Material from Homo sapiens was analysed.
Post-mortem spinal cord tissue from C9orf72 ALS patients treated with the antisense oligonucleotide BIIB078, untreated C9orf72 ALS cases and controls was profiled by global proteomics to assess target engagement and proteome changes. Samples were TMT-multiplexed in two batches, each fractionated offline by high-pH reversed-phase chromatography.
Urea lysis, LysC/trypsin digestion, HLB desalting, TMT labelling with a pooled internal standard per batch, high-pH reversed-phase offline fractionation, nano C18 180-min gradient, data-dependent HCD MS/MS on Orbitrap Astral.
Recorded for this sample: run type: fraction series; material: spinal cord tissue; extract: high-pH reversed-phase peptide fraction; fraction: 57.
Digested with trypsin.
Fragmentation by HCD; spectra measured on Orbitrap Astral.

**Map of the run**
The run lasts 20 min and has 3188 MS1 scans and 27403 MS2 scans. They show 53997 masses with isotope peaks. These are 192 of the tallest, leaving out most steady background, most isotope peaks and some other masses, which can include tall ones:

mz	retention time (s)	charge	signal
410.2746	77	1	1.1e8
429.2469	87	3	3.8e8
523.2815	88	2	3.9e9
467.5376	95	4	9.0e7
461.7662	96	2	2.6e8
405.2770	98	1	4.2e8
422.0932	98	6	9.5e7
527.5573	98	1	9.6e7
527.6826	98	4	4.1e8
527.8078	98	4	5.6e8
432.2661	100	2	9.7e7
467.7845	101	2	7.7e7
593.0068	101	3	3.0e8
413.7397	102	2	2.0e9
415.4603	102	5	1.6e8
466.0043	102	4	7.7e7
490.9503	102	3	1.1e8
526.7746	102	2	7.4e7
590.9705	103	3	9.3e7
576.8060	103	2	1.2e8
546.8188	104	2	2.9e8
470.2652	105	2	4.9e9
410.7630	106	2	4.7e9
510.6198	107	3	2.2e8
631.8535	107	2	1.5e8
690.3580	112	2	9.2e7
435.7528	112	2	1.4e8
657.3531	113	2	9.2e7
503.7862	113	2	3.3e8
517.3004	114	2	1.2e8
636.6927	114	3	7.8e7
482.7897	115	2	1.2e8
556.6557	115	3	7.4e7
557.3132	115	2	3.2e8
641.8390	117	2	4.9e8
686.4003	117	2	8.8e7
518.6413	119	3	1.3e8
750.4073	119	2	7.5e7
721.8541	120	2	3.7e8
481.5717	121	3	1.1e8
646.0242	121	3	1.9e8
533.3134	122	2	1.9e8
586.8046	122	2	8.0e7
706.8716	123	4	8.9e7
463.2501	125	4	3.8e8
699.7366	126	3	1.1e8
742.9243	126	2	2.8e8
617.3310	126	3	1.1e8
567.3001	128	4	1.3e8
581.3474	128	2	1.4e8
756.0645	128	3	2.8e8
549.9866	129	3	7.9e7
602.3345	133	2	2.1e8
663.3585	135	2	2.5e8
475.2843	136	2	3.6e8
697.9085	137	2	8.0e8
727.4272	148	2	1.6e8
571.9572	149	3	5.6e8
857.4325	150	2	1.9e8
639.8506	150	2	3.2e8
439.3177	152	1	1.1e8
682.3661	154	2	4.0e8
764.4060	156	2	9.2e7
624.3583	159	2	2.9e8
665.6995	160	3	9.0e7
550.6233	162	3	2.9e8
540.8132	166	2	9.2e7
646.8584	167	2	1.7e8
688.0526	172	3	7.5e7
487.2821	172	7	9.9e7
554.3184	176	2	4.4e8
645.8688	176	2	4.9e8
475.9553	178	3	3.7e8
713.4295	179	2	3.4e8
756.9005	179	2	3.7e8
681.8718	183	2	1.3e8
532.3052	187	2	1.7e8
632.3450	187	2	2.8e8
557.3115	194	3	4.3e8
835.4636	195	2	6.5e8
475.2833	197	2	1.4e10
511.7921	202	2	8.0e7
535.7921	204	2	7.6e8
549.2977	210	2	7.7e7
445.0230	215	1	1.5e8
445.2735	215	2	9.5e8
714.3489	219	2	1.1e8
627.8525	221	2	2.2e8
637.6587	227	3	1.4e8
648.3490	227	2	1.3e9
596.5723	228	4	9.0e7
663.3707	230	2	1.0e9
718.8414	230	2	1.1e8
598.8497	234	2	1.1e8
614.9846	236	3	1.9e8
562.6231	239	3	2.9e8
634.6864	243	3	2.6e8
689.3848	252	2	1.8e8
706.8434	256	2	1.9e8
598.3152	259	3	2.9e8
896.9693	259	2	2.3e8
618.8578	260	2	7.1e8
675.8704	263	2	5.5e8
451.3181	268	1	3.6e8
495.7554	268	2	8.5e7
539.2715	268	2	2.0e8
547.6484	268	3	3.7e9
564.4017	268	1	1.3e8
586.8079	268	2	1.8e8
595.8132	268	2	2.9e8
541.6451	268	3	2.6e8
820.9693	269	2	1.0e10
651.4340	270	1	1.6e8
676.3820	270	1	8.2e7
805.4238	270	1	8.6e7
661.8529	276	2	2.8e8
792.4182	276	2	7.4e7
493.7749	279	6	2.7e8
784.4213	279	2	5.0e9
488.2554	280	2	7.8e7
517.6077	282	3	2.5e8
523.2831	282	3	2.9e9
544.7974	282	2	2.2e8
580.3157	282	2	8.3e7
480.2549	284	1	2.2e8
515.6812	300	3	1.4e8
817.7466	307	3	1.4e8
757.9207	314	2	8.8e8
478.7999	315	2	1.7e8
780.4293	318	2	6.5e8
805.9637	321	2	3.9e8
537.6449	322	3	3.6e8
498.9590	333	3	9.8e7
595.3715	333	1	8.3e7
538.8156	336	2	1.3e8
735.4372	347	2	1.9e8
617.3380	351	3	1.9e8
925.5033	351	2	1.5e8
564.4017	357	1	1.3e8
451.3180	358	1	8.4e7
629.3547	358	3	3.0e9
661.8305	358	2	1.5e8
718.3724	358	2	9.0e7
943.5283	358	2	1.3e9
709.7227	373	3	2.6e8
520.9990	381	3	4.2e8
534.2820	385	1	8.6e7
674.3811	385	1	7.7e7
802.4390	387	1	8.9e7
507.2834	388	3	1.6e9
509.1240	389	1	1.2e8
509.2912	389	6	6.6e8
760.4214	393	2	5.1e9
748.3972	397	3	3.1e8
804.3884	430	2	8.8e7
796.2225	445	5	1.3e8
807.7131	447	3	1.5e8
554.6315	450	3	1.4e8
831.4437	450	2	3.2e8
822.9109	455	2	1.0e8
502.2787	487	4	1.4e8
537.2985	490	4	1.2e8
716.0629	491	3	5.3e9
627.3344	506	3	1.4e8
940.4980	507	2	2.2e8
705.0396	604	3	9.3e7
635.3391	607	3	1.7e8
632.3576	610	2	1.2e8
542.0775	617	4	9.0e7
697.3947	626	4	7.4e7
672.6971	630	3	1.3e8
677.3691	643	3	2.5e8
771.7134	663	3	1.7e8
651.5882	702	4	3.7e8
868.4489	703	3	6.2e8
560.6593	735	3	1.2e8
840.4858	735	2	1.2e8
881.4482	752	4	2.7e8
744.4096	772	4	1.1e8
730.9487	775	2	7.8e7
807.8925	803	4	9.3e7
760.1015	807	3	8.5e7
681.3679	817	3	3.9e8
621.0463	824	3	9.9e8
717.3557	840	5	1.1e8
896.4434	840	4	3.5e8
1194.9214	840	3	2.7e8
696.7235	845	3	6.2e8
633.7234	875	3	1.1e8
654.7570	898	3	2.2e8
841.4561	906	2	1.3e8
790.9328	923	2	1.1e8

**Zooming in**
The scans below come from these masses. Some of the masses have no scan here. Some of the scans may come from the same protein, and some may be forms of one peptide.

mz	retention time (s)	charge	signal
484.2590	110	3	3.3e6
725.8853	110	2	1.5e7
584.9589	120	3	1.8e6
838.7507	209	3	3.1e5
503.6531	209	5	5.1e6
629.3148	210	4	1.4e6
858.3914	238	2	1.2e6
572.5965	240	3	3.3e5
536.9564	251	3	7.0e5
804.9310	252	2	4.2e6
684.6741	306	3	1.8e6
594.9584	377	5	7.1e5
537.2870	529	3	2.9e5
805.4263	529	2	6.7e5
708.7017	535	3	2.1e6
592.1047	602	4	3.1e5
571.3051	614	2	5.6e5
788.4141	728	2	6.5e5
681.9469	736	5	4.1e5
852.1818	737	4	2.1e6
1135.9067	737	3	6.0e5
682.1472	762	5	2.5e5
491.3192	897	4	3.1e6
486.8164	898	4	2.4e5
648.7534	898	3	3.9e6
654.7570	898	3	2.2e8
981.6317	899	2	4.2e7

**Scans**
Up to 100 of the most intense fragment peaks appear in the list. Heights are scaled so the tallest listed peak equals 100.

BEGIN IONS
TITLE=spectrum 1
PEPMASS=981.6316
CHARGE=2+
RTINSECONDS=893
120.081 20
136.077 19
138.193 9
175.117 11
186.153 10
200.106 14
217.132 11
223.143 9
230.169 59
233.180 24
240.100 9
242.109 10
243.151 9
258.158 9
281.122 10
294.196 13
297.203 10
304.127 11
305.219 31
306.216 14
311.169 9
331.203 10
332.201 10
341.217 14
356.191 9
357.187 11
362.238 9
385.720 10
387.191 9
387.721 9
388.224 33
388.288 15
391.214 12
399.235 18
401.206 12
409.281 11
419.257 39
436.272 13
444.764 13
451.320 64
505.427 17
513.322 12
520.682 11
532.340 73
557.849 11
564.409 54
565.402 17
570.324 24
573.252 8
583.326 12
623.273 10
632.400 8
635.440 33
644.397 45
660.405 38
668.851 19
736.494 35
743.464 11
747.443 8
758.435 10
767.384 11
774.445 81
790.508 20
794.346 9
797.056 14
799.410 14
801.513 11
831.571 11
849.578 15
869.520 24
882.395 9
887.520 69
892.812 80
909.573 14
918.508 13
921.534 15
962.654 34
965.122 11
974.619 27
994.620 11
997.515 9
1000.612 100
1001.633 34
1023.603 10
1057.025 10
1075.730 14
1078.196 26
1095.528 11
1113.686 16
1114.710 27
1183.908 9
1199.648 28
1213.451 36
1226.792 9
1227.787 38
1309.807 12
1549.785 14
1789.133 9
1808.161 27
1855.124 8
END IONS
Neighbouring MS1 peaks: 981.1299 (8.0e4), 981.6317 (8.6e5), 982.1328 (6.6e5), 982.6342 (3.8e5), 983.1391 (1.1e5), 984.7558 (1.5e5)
Candidates:
  (+304.21)-NLQNLLILTAIK(+304.21) - near certain, 99%
Source protein: Clathrin heavy chain 1 (CLTC, Q00610) (or a close relative)
Fragment assignments:
  451.320 y1 +K(+304.21)
  564.409 y2 +I
  635.440 y3 +A
  736.494 y4 +T
  849.578 y5 +L
  962.654 y6 +I
  1075.730 y7 +L
  419.257 b1 +(+304.21)-N
  532.340 b2 +L
  660.405 b3 +Q
  774.445 b4 +N
  887.520 b5 +L
  1000.612 b6 +L
  1113.686 b7 +I
  1226.792 b8 +L
  831.571 y5-H2O
  869.520 b5-H2O
  1309.807 b9-H2O
  632.400 a3
  341.217 int NLL
  356.191 int LQN

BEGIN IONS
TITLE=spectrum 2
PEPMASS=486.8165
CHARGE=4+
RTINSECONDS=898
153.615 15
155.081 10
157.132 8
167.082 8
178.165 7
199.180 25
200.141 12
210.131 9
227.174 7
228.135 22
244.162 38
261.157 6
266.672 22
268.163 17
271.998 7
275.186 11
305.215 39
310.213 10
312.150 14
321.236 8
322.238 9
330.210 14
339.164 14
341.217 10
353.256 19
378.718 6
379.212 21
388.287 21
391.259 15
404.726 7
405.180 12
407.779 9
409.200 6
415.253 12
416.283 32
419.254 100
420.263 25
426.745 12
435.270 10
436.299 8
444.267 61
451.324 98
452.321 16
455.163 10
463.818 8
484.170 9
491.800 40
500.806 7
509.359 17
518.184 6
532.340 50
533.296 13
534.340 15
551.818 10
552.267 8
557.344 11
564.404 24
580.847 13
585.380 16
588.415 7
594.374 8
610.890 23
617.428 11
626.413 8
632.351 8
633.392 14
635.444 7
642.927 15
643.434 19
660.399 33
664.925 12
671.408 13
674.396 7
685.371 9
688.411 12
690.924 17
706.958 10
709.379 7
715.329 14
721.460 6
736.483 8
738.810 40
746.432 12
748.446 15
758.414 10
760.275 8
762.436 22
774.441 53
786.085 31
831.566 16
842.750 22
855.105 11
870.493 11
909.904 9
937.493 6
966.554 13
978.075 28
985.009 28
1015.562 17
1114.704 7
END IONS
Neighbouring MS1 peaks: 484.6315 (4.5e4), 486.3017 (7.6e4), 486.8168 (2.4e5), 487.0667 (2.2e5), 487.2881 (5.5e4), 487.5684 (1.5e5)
Against scan 1, this peptide measures about 18.01 Da lighter. Recurring here: that scan's b1, b2, b3, b4, y1, y2 and y3. Moved by the same mass: that scan's y5 to 831.566.
Candidates:
  (+304.21)-NLQNLLILT(-18.01)AIK(+304.21) - likely, 75%
Source protein: Clathrin heavy chain 1 (CLTC, Q00610) (or a close relative), if the peptide is right
Fragment assignments:
  451.324 y1 +K(+304.21)
  564.404 y2 +I
  635.444 y3 +A
  831.566 y5 +LT(-18.01)
  416.283 y5++
  642.927 y9++
  706.958 y10++ +Q
  419.254 b1 +(+304.21)-N
  532.340 b2 +L
  660.399 b3 +Q
  774.441 b4 +N
  617.428 y3-H2O
  407.779 y5-NH3++
  463.818 y6-H2O++
  870.493 b5-NH3
  391.259 a1
  268.163 int LT(-18.01)A
  310.213 int ILT(-18.01)
  341.217 int NLL
  305.215 whole tag
  643.434 y9++ isotope

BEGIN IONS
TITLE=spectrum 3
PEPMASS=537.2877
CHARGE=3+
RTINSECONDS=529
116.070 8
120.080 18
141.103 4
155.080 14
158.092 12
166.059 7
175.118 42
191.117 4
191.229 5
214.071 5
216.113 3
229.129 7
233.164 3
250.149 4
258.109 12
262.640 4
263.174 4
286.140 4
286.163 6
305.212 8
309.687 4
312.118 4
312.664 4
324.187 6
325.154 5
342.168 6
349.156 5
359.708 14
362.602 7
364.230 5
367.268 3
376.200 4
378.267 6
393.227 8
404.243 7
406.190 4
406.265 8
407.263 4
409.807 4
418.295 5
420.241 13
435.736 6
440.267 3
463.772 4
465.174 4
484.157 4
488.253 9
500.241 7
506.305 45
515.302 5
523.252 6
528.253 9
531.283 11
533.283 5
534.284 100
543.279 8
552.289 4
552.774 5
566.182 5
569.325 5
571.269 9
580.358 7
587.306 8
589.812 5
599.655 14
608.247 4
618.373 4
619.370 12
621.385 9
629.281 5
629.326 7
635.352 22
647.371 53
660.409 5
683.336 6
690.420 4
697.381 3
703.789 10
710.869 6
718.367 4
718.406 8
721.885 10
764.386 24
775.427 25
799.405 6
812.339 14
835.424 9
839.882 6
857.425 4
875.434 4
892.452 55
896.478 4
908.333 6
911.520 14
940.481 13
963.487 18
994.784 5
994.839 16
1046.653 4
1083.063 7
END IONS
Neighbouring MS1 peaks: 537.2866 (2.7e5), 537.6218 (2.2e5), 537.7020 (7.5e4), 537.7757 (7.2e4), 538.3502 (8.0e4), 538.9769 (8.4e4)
Candidates:
  (+304.21)-N(+0.98)NLAGAEELFAR - near certain, 98%
Source protein: Clathrin heavy chain 1 (CLTC, Q00610)
Fragment assignments:
  175.118 y1 +R
  393.227 y3 +FA
  506.305 y4 +L
  635.352 y5 +E
  764.386 y6 +E
  835.424 y7 +A
  892.452 y8 +G
  963.487 y9 +A
  420.241 b1 +(+304.21)-N(+0.98)
  534.284 b2 +N
  647.371 b3 +L
  718.406 b4 +A
  775.427 b5 +G
  158.092 y1-NH3
  229.129 y2-NH3
  376.200 y3-NH3
  875.434 y8-NH3
  587.306 y11-NH3++
  619.370 a3
  531.283 p-H2O+++
  258.109 int GAE
  120.080 immonium F
  305.212 whole tag

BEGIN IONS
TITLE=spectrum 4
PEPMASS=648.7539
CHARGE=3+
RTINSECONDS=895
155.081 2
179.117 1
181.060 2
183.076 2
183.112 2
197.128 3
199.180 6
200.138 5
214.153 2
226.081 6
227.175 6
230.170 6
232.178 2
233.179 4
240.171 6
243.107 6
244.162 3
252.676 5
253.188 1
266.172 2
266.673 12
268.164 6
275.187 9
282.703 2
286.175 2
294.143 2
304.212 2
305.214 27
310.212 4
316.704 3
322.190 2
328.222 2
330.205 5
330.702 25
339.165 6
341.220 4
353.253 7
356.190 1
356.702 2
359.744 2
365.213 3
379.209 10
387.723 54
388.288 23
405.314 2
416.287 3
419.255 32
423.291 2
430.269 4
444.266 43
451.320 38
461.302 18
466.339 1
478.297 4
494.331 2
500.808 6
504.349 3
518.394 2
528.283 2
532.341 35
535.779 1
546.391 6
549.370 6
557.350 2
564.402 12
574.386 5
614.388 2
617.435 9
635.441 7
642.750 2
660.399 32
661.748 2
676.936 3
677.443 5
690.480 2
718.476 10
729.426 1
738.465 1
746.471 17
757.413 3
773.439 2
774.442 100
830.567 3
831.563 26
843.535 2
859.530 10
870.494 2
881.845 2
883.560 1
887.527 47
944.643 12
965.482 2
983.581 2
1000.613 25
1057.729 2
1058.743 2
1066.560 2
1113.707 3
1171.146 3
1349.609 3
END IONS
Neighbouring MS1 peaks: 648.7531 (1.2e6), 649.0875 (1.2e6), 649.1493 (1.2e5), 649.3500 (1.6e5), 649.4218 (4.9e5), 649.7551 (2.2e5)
Compared with scan 1, the neutral mass is about 18.01 Da lighter. The peaks in common include scan 1's b3, b4, b5, b6, b7, y1, y2 and y3. Moved by the same mass: scan 1's y4 to 718.476, y5 to 831.563, y6 to 944.643, y7 to 1057.729.
Candidates:
  (+304.21)-NLQNLLILT(-18.01)AIK(+304.21) - very likely, 90%
Source protein: Clathrin heavy chain 1 (CLTC, Q00610) (or a close relative)
Fragment assignments:
  451.320 y1 +K(+304.21)
  564.402 y2 +I
  282.703 y2++
  635.441 y3 +A
  718.476 y4 +T(-18.01)
  359.744 y4++
  831.563 y5 +L
  416.287 y5++
  944.643 y6 +I
  1057.729 y7 +L
  419.255 b1 +(+304.21)-N
  532.341 b2 +L
  660.399 b3 +Q
  774.442 b4 +N
  887.527 b5 +L
  1000.613 b6 +L
  1113.707 b7 +I
  546.391 y2-H2O
  757.413 b4-NH3
  870.494 b5-NH3
  983.581 b6-NH3
  504.349 a2
  859.530 a5
  642.750 p-H2O+++
  155.081 int T(-18.01)A
  179.117 int LT(-18.01)-H2O
  197.128 int LT(-18.01)
  199.180 int LL-CO
  227.175 int LL
  243.107 int QN
  268.164 int LT(-18.01)A
  310.212 int ILT(-18.01)
  341.220 int NLL
  356.190 int LQN
  305.214 whole tag

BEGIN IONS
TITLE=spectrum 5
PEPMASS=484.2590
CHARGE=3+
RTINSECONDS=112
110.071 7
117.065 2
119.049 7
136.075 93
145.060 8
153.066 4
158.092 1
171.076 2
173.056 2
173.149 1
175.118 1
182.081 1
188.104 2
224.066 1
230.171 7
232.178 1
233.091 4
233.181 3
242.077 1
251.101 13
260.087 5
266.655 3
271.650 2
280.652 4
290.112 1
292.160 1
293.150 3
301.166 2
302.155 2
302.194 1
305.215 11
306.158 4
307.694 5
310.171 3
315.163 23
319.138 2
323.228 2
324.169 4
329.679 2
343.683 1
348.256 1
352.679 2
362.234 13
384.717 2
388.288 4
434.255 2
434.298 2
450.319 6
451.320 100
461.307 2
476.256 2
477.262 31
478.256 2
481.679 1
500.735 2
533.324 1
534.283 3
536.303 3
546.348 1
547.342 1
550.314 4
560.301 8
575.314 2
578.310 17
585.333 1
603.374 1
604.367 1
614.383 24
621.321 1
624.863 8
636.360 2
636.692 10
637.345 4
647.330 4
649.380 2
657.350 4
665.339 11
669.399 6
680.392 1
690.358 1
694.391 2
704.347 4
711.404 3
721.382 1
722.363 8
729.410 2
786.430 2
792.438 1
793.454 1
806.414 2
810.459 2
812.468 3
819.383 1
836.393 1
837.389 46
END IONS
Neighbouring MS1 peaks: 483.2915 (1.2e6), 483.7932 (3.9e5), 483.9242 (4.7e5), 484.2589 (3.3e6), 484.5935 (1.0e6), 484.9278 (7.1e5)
Candidates:
  (+304.21)-GDTSGDYK(+304.21) - near certain, 99%
Source protein: Annexin A5 (ANXA5, P08758)
Fragment assignments:
  451.320 y1 +K(+304.21)
  614.383 y2 +Y
  307.694 y2++
  729.410 y3 +D
  786.430 y4 +G
  362.234 b1 +(+304.21)-G
  477.262 b2 +D
  578.310 b3 +T
  665.339 b4 +S
  722.363 b5 +G
  837.389 b6 +D
  434.298 y1-NH3
  711.404 y3-H2O
  384.717 y4-H2O++
  560.301 b3-H2O
  647.330 b4-H2O
  704.347 b5-H2O
  819.383 b6-H2O
  550.314 a3
  637.345 a4
  478.256 p-H2O+++
  117.065 int SG-CO
  145.060 int SG
  173.056 int GD
  242.077 int SGD-H2O
  260.087 int SGD
  136.075 immonium Y
  305.215 whole tag

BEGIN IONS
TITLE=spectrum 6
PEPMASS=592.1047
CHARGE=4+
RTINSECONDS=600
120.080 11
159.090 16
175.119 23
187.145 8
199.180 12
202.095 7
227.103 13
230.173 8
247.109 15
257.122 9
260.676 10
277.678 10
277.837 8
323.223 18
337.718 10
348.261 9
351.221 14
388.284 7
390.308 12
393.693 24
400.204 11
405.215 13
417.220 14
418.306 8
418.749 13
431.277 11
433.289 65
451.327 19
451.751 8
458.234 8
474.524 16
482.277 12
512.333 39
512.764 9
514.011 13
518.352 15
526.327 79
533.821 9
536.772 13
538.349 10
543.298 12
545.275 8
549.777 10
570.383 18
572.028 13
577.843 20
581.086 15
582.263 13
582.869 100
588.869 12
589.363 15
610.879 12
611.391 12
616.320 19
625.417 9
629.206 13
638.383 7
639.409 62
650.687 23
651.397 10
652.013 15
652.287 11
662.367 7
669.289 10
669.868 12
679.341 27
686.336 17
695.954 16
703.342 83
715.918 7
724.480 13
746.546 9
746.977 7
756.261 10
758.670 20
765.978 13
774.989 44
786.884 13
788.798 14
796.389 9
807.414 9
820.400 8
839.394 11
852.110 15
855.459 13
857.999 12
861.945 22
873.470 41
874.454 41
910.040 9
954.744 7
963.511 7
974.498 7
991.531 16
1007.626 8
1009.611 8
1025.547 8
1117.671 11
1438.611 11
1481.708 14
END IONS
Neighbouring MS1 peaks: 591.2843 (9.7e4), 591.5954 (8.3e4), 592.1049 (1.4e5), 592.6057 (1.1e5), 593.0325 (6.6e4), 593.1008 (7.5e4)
Candidates:
  (+304.21)-QK(+304.21)WLLLTGISAQQNR with an M+1 precursor - near certain, 99%
Source protein: Clathrin heavy chain 1 (CLTC, Q00610)
Fragment assignments:
  175.119 y1 +R
  417.220 y3 +QN
  545.275 y4 +Q
  616.320 y5 +A
  703.342 y6 +S
  873.470 y8 +GI
  974.498 y9 +T
  433.289 b2++ +(+304.21)-QK(+304.21)
  526.327 b3++ +W
  582.869 b4++ +L
  639.409 b5++ +L
  695.954 b6++ +L
  774.989 b8++ +TG
  400.204 y7-NH3++
  855.459 y8-H2O
  765.978 b8-H2O++
  788.798 p+++
  159.090 immonium W

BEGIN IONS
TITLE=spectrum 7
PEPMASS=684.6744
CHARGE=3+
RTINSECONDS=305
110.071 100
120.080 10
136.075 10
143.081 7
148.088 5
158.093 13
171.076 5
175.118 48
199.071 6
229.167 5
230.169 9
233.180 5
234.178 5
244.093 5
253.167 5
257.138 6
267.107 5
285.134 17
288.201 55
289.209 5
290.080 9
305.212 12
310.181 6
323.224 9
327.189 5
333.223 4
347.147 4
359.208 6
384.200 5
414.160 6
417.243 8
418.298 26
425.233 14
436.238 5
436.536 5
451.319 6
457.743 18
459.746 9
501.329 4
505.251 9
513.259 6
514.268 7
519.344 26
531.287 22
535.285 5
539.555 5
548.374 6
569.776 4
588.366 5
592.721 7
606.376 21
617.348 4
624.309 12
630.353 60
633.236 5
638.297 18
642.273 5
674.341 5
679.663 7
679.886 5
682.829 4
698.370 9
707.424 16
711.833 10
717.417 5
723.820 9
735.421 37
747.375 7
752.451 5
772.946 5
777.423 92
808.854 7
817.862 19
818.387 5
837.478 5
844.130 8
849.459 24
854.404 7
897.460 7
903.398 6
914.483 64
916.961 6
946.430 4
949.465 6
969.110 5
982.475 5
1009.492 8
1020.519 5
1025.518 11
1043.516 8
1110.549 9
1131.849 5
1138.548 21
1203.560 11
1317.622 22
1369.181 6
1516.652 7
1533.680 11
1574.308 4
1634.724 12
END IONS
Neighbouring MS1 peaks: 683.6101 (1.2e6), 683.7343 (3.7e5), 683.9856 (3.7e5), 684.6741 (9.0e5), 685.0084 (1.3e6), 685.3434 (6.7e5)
Candidates:
  (+304.21)-LTSENC(+57.02)EHFVNELR - near certain, 99%
Source protein: Phospholipase A and acyltransferase 3 (PLAAT3, P53816)
Fragment assignments:
  175.118 y1 +R
  288.201 y2 +L
  417.243 y3 +E
  531.287 y4 +N
  630.353 y5 +V
  777.423 y6 +F
  914.483 y7 +H
  457.743 y7++
  1043.516 y8 +E
  1203.560 y9 +C(+57.02)
  723.820 y11++ +EN
  1533.680 y12 +S
  1634.724 y13 +T
  817.862 y13++
  418.298 b1 +(+304.21)-L
  519.344 b2 +T
  606.376 b3 +S
  735.421 b4 +E
  849.459 b5 +N
  1009.492 b6 +C(+57.02)
  1138.548 b7 +E
  638.297 b8++ +H
  711.833 b9++ +F
  818.387 b11++ +VN
  158.093 y1-NH3
  514.268 y4-NH3
  257.138 y4-H2O++
  897.460 y7-NH3
  1025.518 y8-H2O
  513.259 y8-H2O++
  1516.652 y12-NH3
  808.854 y13-H2O++
  501.329 b2-H2O
  588.366 b3-H2O
  717.417 b4-H2O
  707.424 a4
  244.093 int EN
  267.107 int EH
  285.134 int HF
  290.080 int C(+57.02)E
  384.200 int HFV
  110.071 immonium H
  120.080 immonium F
  305.212 whole tag

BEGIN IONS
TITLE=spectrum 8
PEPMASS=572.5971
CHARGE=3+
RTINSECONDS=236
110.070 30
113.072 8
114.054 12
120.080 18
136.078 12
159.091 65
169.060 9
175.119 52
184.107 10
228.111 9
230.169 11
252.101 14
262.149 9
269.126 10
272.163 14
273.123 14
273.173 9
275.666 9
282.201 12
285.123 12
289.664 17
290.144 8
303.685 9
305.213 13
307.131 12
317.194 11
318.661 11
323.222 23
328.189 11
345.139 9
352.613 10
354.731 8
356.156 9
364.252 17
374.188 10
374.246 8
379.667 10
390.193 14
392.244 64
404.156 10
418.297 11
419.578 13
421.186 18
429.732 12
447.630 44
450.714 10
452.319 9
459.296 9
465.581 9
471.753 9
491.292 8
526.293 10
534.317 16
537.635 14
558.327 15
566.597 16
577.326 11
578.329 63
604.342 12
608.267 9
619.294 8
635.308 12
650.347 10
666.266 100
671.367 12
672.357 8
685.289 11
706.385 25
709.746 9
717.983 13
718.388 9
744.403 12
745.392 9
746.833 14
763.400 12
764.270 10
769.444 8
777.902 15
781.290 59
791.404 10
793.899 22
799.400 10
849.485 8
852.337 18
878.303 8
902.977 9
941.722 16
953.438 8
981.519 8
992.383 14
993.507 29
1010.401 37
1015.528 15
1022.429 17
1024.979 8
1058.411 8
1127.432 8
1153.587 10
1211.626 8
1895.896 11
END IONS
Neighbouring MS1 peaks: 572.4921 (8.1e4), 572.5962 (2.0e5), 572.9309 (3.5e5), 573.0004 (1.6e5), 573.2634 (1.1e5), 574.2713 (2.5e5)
Candidates:
  (+304.21)-SWQGTADGGMMDR - near certain, 99%
Source protein: Scaffold attachment factor B1 (SAFB, Q15424)
Fragment assignments:
  175.119 y1 +R
  290.144 y2 +D
  421.186 y3 +M
  666.266 y6 +GGM
  781.290 y7 +D
  852.337 y8 +A
  1010.401 y10 +GT
  392.244 b1 +(+304.21)-S
  578.329 b2 +W
  706.385 b3 +Q
  763.400 b4 +G
  273.123 y2-NH3
  404.156 y3-NH3
  764.270 y7-NH3
  992.383 y10-H2O
  745.392 b4-H2O
  364.252 a1
  566.597 p-H2O+++
  345.139 int GTAD
  159.091 immonium W
  305.213 whole tag

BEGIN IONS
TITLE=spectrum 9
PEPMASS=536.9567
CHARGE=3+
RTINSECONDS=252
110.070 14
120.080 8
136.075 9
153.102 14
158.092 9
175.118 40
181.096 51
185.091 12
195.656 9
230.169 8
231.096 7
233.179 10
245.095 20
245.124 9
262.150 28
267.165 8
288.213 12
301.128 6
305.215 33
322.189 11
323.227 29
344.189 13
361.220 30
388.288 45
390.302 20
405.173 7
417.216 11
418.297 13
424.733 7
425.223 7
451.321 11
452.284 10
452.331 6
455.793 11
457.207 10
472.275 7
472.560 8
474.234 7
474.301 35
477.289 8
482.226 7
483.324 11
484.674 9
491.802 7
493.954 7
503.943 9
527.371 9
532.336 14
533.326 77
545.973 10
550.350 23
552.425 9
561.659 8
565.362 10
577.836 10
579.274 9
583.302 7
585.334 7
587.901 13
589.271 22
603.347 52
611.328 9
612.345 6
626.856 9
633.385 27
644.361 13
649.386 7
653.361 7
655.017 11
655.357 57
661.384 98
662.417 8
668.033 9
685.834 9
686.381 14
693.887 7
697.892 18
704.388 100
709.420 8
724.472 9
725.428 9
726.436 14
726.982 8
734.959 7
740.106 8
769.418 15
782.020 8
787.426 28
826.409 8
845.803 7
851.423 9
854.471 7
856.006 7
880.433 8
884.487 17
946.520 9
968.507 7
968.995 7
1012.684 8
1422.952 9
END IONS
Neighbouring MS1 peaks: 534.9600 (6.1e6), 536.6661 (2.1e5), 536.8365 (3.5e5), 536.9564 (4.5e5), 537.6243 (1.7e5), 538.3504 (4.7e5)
Candidates:
  (+304.21)-LDQPM(+15.99)TEIVSR - near certain, 99%
Source protein: Ubiquitin-like modifier-activating enzyme 1 (UBA1, P22314)
Fragment assignments:
  175.118 y1 +R
  262.150 y2 +S
  361.220 y3 +V
  474.301 y4 +I
  603.347 y5 +E
  704.388 y6 +T
  851.423 y7 +M(+15.99)
  418.297 b1 +(+304.21)-L
  533.326 b2 +D
  661.384 b3 +Q
  158.092 y1-NH3
  245.124 y2-NH3
  344.189 y3-NH3
  585.334 y5-H2O
  686.381 y6-H2O
  787.426 y7-CH4SO
  417.216 y7-H2O++
  644.361 b3-NH3
  390.302 a1
  633.385 a3
  305.215 whole tag

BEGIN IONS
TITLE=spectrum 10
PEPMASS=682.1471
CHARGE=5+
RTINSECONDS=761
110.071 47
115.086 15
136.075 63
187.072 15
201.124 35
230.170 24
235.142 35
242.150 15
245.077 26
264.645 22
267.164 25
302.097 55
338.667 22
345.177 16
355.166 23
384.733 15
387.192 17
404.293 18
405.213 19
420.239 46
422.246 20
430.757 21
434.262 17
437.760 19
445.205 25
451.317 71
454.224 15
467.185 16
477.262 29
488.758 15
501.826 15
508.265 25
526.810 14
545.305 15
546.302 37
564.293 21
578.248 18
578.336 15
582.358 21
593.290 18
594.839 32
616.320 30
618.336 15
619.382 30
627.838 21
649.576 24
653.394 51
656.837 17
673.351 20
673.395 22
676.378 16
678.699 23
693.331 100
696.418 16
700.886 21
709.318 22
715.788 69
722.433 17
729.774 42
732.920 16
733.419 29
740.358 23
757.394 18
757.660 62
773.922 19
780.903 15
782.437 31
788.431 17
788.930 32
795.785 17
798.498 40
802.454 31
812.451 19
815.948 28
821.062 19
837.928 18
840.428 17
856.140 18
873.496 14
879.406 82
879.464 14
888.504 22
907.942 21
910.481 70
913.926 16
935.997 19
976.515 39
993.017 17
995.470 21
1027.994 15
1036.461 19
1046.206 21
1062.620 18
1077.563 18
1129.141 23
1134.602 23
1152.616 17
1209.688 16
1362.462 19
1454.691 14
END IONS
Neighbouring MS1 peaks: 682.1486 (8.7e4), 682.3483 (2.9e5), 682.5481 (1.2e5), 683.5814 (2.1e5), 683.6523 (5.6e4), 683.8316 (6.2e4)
Candidates:
  (+304.21)-N(+0.98)GSEADIDEGLYSRQLYVLGHEAMK(+304.21) with an M+2 precursor - very likely, 85%
Source protein: Ubiquitin-like modifier-activating enzyme 1 (UBA1, P22314)
Fragment assignments:
  451.317 y1 +K(+304.21)
  582.358 y2 +M
  653.394 y3 +A
  782.437 y4 +E
  976.515 y6 +GH
  488.758 y6++
  545.305 y7++ +L
  594.839 y8++ +V
  676.378 y9++ +Y
  732.920 y10++ +L
  420.239 b1 +(+304.21)-N(+0.98)
  477.262 b2 +G
  564.293 b3 +S
  693.331 b4 +E
  879.406 b6 +AD
  788.431 y11-NH3++
  302.097 int DEG
  405.213 int QLY
  110.071 immonium H
  136.075 immonium Y
  733.419 y10++ isotope
  788.930 y11-NH3++ isotope

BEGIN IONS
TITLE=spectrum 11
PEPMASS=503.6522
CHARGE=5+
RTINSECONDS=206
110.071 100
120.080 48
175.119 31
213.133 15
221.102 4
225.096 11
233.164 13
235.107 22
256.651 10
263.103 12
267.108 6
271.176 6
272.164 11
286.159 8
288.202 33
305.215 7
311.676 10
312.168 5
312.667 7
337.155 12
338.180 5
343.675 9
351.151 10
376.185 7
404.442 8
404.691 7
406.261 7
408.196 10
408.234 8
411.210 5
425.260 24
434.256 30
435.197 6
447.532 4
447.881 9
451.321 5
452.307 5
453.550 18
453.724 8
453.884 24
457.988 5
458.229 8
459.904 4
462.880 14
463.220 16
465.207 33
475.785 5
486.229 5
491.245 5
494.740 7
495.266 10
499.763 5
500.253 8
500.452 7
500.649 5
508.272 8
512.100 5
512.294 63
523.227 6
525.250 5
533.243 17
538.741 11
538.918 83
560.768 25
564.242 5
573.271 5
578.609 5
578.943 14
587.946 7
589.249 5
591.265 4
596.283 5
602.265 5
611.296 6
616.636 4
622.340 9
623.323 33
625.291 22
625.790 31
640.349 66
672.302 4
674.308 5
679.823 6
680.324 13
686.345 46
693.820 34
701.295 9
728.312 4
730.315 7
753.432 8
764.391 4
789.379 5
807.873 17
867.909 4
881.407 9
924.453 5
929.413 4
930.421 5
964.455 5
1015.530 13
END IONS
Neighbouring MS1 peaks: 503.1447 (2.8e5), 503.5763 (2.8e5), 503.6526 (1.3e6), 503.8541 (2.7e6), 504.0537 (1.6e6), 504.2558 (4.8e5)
Candidates:
  (+304.21)-EHDYRDEHLDFIQSHLR - near certain, 99%
Source protein: Cytoplasmic dynein 1 light intermediate chain 2 (DYNC1LI2, O43237)
Fragment assignments:
  175.119 y1 +R
  288.202 y2 +L
  425.260 y3 +H
  213.133 y3++
  512.294 y4 +S
  256.651 y4++
  640.349 y5 +Q
  753.432 y6 +I
  1015.530 y8 +DF
  508.272 y8++
  434.256 b1 +(+304.21)-E
  286.159 b2++ +H
  686.345 b3 +D
  343.675 b3++
  560.768 b6++ +YRD
  625.291 b7++ +E
  693.820 b8++ +H
  462.880 b8+++
  807.873 b10++ +LD
  538.918 b10+++
  881.407 b11++ +F
  587.946 b11+++
  271.176 y2-NH3
  408.234 y3-NH3
  495.266 y4-NH3
  622.340 y5-H2O
  623.323 y5-NH3
  311.676 y5-H2O++
  312.168 y5-NH3++
  494.740 b5-NH3++
  406.261 a1
  500.253 p-NH3^5
  225.096 int SH
  235.107 int DF-CO
  263.103 int DF
  267.108 int EH
  338.180 int SHL
  376.185 int LDF
  435.197 int DYR
  564.242 int YRDE
  110.071 immonium H
  120.080 immonium F
  305.215 whole tag
  500.452 p-NH3^5 isotope
  500.649 p-NH3^5 2nd isotope
  625.790 b7++ isotope

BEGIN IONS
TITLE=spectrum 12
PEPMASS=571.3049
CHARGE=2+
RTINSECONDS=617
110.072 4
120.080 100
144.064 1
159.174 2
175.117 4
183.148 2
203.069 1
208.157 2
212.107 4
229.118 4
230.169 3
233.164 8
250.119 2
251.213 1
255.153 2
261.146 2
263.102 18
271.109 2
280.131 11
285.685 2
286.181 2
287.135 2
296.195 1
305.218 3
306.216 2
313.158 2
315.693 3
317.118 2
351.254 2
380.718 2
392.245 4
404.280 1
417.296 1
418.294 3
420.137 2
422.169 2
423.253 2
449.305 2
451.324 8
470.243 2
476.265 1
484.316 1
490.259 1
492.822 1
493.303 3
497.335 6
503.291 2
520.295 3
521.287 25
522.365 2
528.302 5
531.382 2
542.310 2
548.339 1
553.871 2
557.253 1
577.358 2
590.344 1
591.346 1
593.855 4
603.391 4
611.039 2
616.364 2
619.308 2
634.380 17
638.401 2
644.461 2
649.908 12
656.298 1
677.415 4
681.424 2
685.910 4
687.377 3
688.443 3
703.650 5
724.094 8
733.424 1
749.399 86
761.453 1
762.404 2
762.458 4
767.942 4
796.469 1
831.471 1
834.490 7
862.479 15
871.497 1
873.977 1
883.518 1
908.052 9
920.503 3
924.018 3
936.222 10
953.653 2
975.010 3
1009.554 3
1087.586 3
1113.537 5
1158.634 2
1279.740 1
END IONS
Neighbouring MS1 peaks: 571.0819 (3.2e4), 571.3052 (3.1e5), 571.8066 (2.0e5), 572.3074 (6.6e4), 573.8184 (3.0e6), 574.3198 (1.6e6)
Candidates:
  (+304.21)-SEIDLFN - very likely, 95%
Source protein: Annexin A5 (ANXA5, P08758)
Fragment assignments:
  280.131 y2 +FN
  392.245 b1 +(+304.21)-S
  521.287 b2 +E
  634.380 b3 +I
  749.399 b4 +D
  862.479 b5 +L
  1009.554 b6 +F
  263.102 y2-NH3
  616.364 b3-H2O
  493.303 a2
  834.490 a5
  229.118 int ID
  120.080 immonium F

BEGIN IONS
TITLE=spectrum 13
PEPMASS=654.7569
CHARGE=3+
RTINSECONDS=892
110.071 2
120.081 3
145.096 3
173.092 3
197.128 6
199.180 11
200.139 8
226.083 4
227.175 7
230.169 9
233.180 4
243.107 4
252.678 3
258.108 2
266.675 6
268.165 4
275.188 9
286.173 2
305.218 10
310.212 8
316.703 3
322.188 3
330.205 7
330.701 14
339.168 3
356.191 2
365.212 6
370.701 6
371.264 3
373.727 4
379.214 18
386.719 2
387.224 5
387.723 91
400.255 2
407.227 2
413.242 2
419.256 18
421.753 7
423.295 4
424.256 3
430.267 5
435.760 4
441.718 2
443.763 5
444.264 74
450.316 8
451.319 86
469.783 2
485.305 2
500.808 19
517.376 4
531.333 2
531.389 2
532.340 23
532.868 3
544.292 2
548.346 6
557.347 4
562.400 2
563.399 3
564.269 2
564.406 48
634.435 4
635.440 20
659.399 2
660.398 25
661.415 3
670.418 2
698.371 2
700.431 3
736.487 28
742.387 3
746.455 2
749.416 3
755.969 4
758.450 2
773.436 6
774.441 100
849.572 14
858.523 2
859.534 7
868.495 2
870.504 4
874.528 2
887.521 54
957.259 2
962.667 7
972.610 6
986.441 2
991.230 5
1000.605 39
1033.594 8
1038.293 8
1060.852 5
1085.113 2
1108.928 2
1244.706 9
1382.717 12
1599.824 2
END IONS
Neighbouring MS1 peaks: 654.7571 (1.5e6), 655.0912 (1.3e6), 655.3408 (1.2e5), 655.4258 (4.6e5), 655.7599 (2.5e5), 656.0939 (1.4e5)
Same neutral mass as scan 1, at another charge and at about the same time. Recurring here: scan 1's b4, b5, b6, y1, y2, y3, y4 and y5.
Candidates:
  (+304.21)-NLQNLLILTAIK(+304.21) - near certain, 99%
Source protein: Clathrin heavy chain 1 (CLTC, Q00610) (or a close relative)
Fragment assignments:
  451.319 y1 +K(+304.21)
  564.406 y2 +I
  635.440 y3 +A
  736.487 y4 +T
  849.572 y5 +L
  419.256 b1 +(+304.21)-N
  532.340 b2 +L
  660.398 b3 +Q
  774.441 b4 +N
  887.521 b5 +L
  1000.605 b6 +L
  870.504 b5-NH3
  859.534 a5
  972.610 a6
  145.096 int TA-CO
  173.092 int TA
  199.180 int LL-CO
  227.175 int LL
  243.107 int QN
  268.165 int LTA-H2O
  286.173 int LTA
  356.191 int LQN

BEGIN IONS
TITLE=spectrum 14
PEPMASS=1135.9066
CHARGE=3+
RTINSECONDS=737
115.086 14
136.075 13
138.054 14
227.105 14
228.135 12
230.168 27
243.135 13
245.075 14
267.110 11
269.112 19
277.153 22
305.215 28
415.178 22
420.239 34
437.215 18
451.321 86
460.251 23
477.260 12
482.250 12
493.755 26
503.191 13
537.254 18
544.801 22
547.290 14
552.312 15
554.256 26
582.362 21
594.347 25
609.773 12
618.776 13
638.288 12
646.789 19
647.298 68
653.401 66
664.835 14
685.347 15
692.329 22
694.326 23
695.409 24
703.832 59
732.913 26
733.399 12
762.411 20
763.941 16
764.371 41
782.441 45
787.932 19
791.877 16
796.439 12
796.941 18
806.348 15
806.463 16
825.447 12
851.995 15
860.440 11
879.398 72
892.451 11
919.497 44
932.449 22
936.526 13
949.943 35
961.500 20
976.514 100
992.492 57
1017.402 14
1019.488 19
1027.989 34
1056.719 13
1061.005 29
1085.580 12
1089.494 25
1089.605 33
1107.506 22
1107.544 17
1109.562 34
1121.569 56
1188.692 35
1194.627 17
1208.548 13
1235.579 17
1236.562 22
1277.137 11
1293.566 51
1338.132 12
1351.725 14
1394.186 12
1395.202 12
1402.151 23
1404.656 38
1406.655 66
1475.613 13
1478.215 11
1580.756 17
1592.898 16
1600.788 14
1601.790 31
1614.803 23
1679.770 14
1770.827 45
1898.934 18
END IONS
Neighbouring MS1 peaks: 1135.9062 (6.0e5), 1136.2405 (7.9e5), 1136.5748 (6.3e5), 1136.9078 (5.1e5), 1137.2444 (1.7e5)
Candidates:
  (+304.21)-N(+0.98)GSEADIDEGLYSRQLYVLGHEAMK(+304.21) with an M+1 precursor - very likely, 90%
Source protein: Ubiquitin-like modifier-activating enzyme 1 (UBA1, P22314)
Fragment assignments:
  451.321 y1 +K(+304.21)
  582.362 y2 +M
  653.401 y3 +A
  782.441 y4 +E
  919.497 y5 +H
  460.251 y5++
  976.514 y6 +G
  1089.605 y7 +L
  1188.692 y8 +V
  1351.725 y9 +Y
  732.913 y10++ +L
  1592.898 y11 +Q
  796.941 y11++
  420.239 b1 +(+304.21)-N(+0.98)
  477.260 b2 +G
  764.371 b5 +SEA
  879.398 b6 +D
  992.492 b7 +I
  1107.506 b8 +D
  1236.562 b9 +E
  1293.566 b10 +G
  1406.655 b11 +L
  787.932 y11-H2O++
  1089.494 b8-H2O
  437.215 int LGHE
  136.075 immonium Y
  305.215 whole tag

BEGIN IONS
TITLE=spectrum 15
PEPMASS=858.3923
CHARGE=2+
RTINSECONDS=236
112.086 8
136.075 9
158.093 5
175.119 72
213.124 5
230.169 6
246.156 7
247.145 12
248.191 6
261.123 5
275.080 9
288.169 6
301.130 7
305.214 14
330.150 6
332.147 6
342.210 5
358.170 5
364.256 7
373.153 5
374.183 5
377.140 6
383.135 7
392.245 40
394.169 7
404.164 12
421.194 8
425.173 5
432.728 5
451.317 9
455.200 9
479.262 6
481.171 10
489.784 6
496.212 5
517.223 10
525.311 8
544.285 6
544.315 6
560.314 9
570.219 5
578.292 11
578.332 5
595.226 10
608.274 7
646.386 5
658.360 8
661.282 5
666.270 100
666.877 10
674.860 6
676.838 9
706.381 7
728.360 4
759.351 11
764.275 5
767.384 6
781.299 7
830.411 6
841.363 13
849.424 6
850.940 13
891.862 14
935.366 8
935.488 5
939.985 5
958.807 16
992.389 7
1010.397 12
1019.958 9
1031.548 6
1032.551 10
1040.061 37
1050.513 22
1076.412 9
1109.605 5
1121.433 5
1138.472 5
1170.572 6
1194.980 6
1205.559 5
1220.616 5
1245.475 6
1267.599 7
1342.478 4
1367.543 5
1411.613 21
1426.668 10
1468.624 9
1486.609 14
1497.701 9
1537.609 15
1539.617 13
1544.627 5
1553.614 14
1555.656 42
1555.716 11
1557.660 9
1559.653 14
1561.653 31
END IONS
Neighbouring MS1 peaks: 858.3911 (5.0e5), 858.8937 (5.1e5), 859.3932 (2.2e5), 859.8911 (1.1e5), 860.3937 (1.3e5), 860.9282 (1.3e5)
Same neutral mass as scan 8, in a different charge state and at about the same time. Recurring here: that scan's b1, b2, b3, y1, y3, y6, y7 and y10.
Candidates:
  (+304.21)-SWQGTADGGMMDR - near certain, 99%
Source protein: Scaffold attachment factor B1 (SAFB, Q15424)
Fragment assignments:
  175.119 y1 +R
  421.194 y3 +MD
  666.270 y6 +GGM
  781.299 y7 +D
  1010.397 y10 +GTA
  1138.472 y11 +Q
  392.245 b1 +(+304.21)-S
  578.332 b2 +W
  706.381 b3 +Q
  935.488 b6 +GTA
  1050.513 b7 +D
  1426.668 b11
  158.093 y1-NH3
  404.164 y3-NH3
  764.275 y7-NH3
  935.366 y9-H2O
  992.389 y10-H2O
  1121.433 y11-NH3
  560.314 b2-H2O
  364.256 a1
  358.170 int QGTA
  112.086 immonium R-NH3
  305.214 whole tag

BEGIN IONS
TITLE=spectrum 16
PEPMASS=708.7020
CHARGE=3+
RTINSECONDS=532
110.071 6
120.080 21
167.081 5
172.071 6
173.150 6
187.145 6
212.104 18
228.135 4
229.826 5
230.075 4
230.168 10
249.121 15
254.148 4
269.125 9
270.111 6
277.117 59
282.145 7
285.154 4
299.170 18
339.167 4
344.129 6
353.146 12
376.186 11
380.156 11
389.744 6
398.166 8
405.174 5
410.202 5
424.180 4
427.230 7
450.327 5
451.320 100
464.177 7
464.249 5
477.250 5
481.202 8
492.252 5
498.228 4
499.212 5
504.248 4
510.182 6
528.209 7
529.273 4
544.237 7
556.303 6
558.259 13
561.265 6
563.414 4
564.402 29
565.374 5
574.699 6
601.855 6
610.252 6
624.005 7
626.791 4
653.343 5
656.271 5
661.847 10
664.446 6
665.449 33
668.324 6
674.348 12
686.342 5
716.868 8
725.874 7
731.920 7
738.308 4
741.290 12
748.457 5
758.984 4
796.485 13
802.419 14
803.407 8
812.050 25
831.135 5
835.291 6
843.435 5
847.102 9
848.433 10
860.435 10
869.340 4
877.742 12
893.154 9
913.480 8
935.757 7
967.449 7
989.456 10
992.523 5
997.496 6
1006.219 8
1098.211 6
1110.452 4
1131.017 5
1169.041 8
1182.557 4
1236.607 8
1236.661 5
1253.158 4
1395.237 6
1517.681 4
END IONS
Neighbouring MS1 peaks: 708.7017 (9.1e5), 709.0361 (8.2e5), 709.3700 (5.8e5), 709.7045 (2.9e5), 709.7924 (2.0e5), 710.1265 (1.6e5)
Candidates:
  FEVQGLQPNGEEMTLK(+304.21) - near certain, 99%
Source protein: Ubiquitin-like modifier-activating enzyme 1 (UBA1, P22314)
Fragment assignments:
  451.320 y1 +K(+304.21)
  564.402 y2 +L
  665.449 y3 +T
  796.485 y4 +M
  556.303 y7++ +GEE
  661.847 y9++ +PN
  725.874 y10++ +Q
  277.117 b2 +FE
  376.186 b3 +V
  504.248 b4 +Q
  561.265 b5 +G
  674.348 b6 +L
  802.419 b7 +Q
  389.744 y4-H2O++
  653.343 y9-NH3++
  716.868 y10-H2O++
  544.237 b5-NH3
  1182.557 b11-NH3
  249.121 a2
  172.071 int NG
  212.104 int PN
  228.135 int VQ
  269.125 int PNG
  285.154 int VQG
  299.170 int QGL
  398.166 int PNGE
  427.230 int QGLQ
  120.080 immonium F

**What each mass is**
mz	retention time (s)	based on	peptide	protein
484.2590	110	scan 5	(+304.21)-GDTSGDYK(+304.21)	ANXA5
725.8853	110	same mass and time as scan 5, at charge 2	(+304.21)-GDTSGDYK(+304.21)	ANXA5
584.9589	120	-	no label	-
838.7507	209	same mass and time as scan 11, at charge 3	(+304.21)-EHDYRDEHLDFIQSHLR	DYNC1LI2
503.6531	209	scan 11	(+304.21)-EHDYRDEHLDFIQSHLR	DYNC1LI2
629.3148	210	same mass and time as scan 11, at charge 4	(+304.21)-EHDYRDEHLDFIQSHLR	DYNC1LI2
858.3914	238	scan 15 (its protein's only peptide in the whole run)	(+304.21)-SWQGTADGGMMDR	SAFB (rests on one peptide)
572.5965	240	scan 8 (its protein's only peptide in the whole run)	(+304.21)-SWQGTADGGMMDR	SAFB (rests on one peptide)
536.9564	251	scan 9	(+304.21)-LDQPM(+15.99)TEIVSR	UBA1
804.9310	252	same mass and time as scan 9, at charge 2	(+304.21)-LDQPM(+15.99)TEIVSR	UBA1
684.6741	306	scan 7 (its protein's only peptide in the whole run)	(+304.21)-LTSENC(+57.02)EHFVNELR	PLAAT3 (rests on one peptide)
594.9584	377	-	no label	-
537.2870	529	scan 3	(+304.21)-N(+0.98)NLAGAEELFAR	CLTC
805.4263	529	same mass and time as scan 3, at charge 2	(+304.21)-N(+0.98)NLAGAEELFAR	CLTC
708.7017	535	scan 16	FEVQGLQPNGEEMTLK(+304.21)	UBA1
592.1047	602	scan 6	(+304.21)-QK(+304.21)WLLLTGISAQQNR with an M+1 precursor	CLTC
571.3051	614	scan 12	(+304.21)-SEIDLFN	ANXA5
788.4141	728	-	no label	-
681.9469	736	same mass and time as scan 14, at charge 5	(+304.21)-N(+0.98)GSEADIDEGLYSRQLYVLGHEAMK(+304.21) with an M+1 precursor	UBA1
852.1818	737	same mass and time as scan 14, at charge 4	(+304.21)-N(+0.98)GSEADIDEGLYSRQLYVLGHEAMK(+304.21) with an M+1 precursor	UBA1
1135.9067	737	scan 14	(+304.21)-N(+0.98)GSEADIDEGLYSRQLYVLGHEAMK(+304.21) with an M+1 precursor	UBA1
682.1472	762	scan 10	(+304.21)-N(+0.98)GSEADIDEGLYSRQLYVLGHEAMK(+304.21) with an M+2 precursor	UBA1
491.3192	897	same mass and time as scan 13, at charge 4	(+304.21)-NLQNLLILTAIK(+304.21)	CLTC (or a close relative)
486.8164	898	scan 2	(+304.21)-NLQNLLILT(-18.01)AIK(+304.21) (uncertain)	CLTC (or a close relative), if the peptide is right
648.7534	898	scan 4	(+304.21)-NLQNLLILT(-18.01)AIK(+304.21)	CLTC (or a close relative)
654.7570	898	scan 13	(+304.21)-NLQNLLILTAIK(+304.21)	CLTC (or a close relative)
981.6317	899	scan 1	(+304.21)-NLQNLLILTAIK(+304.21)	CLTC (or a close relative)

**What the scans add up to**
- Scans 1, 3, 4, 6 and 13: 3 peptides of Clathrin heavy chain 1 (CLTC, Q00610). These scans cover residues 162-176, 355-366 and 1023-1034 of its 1675 residues. 1 of the peptides could also come from a close relative. Scan 2 may belong here too.
- Scans 5 and 12: 2 peptides of Annexin A5 (ANXA5, P08758). These scans cover residues 277-283 and 302-309 of its 320 residues.
- Scans 9, 10, 14 and 16: 3 peptides of Ubiquitin-like modifier-activating enzyme 1 (UBA1, P22314). These scans cover residues 44-68, 958-973 and 1011-1021 of its 1058 residues.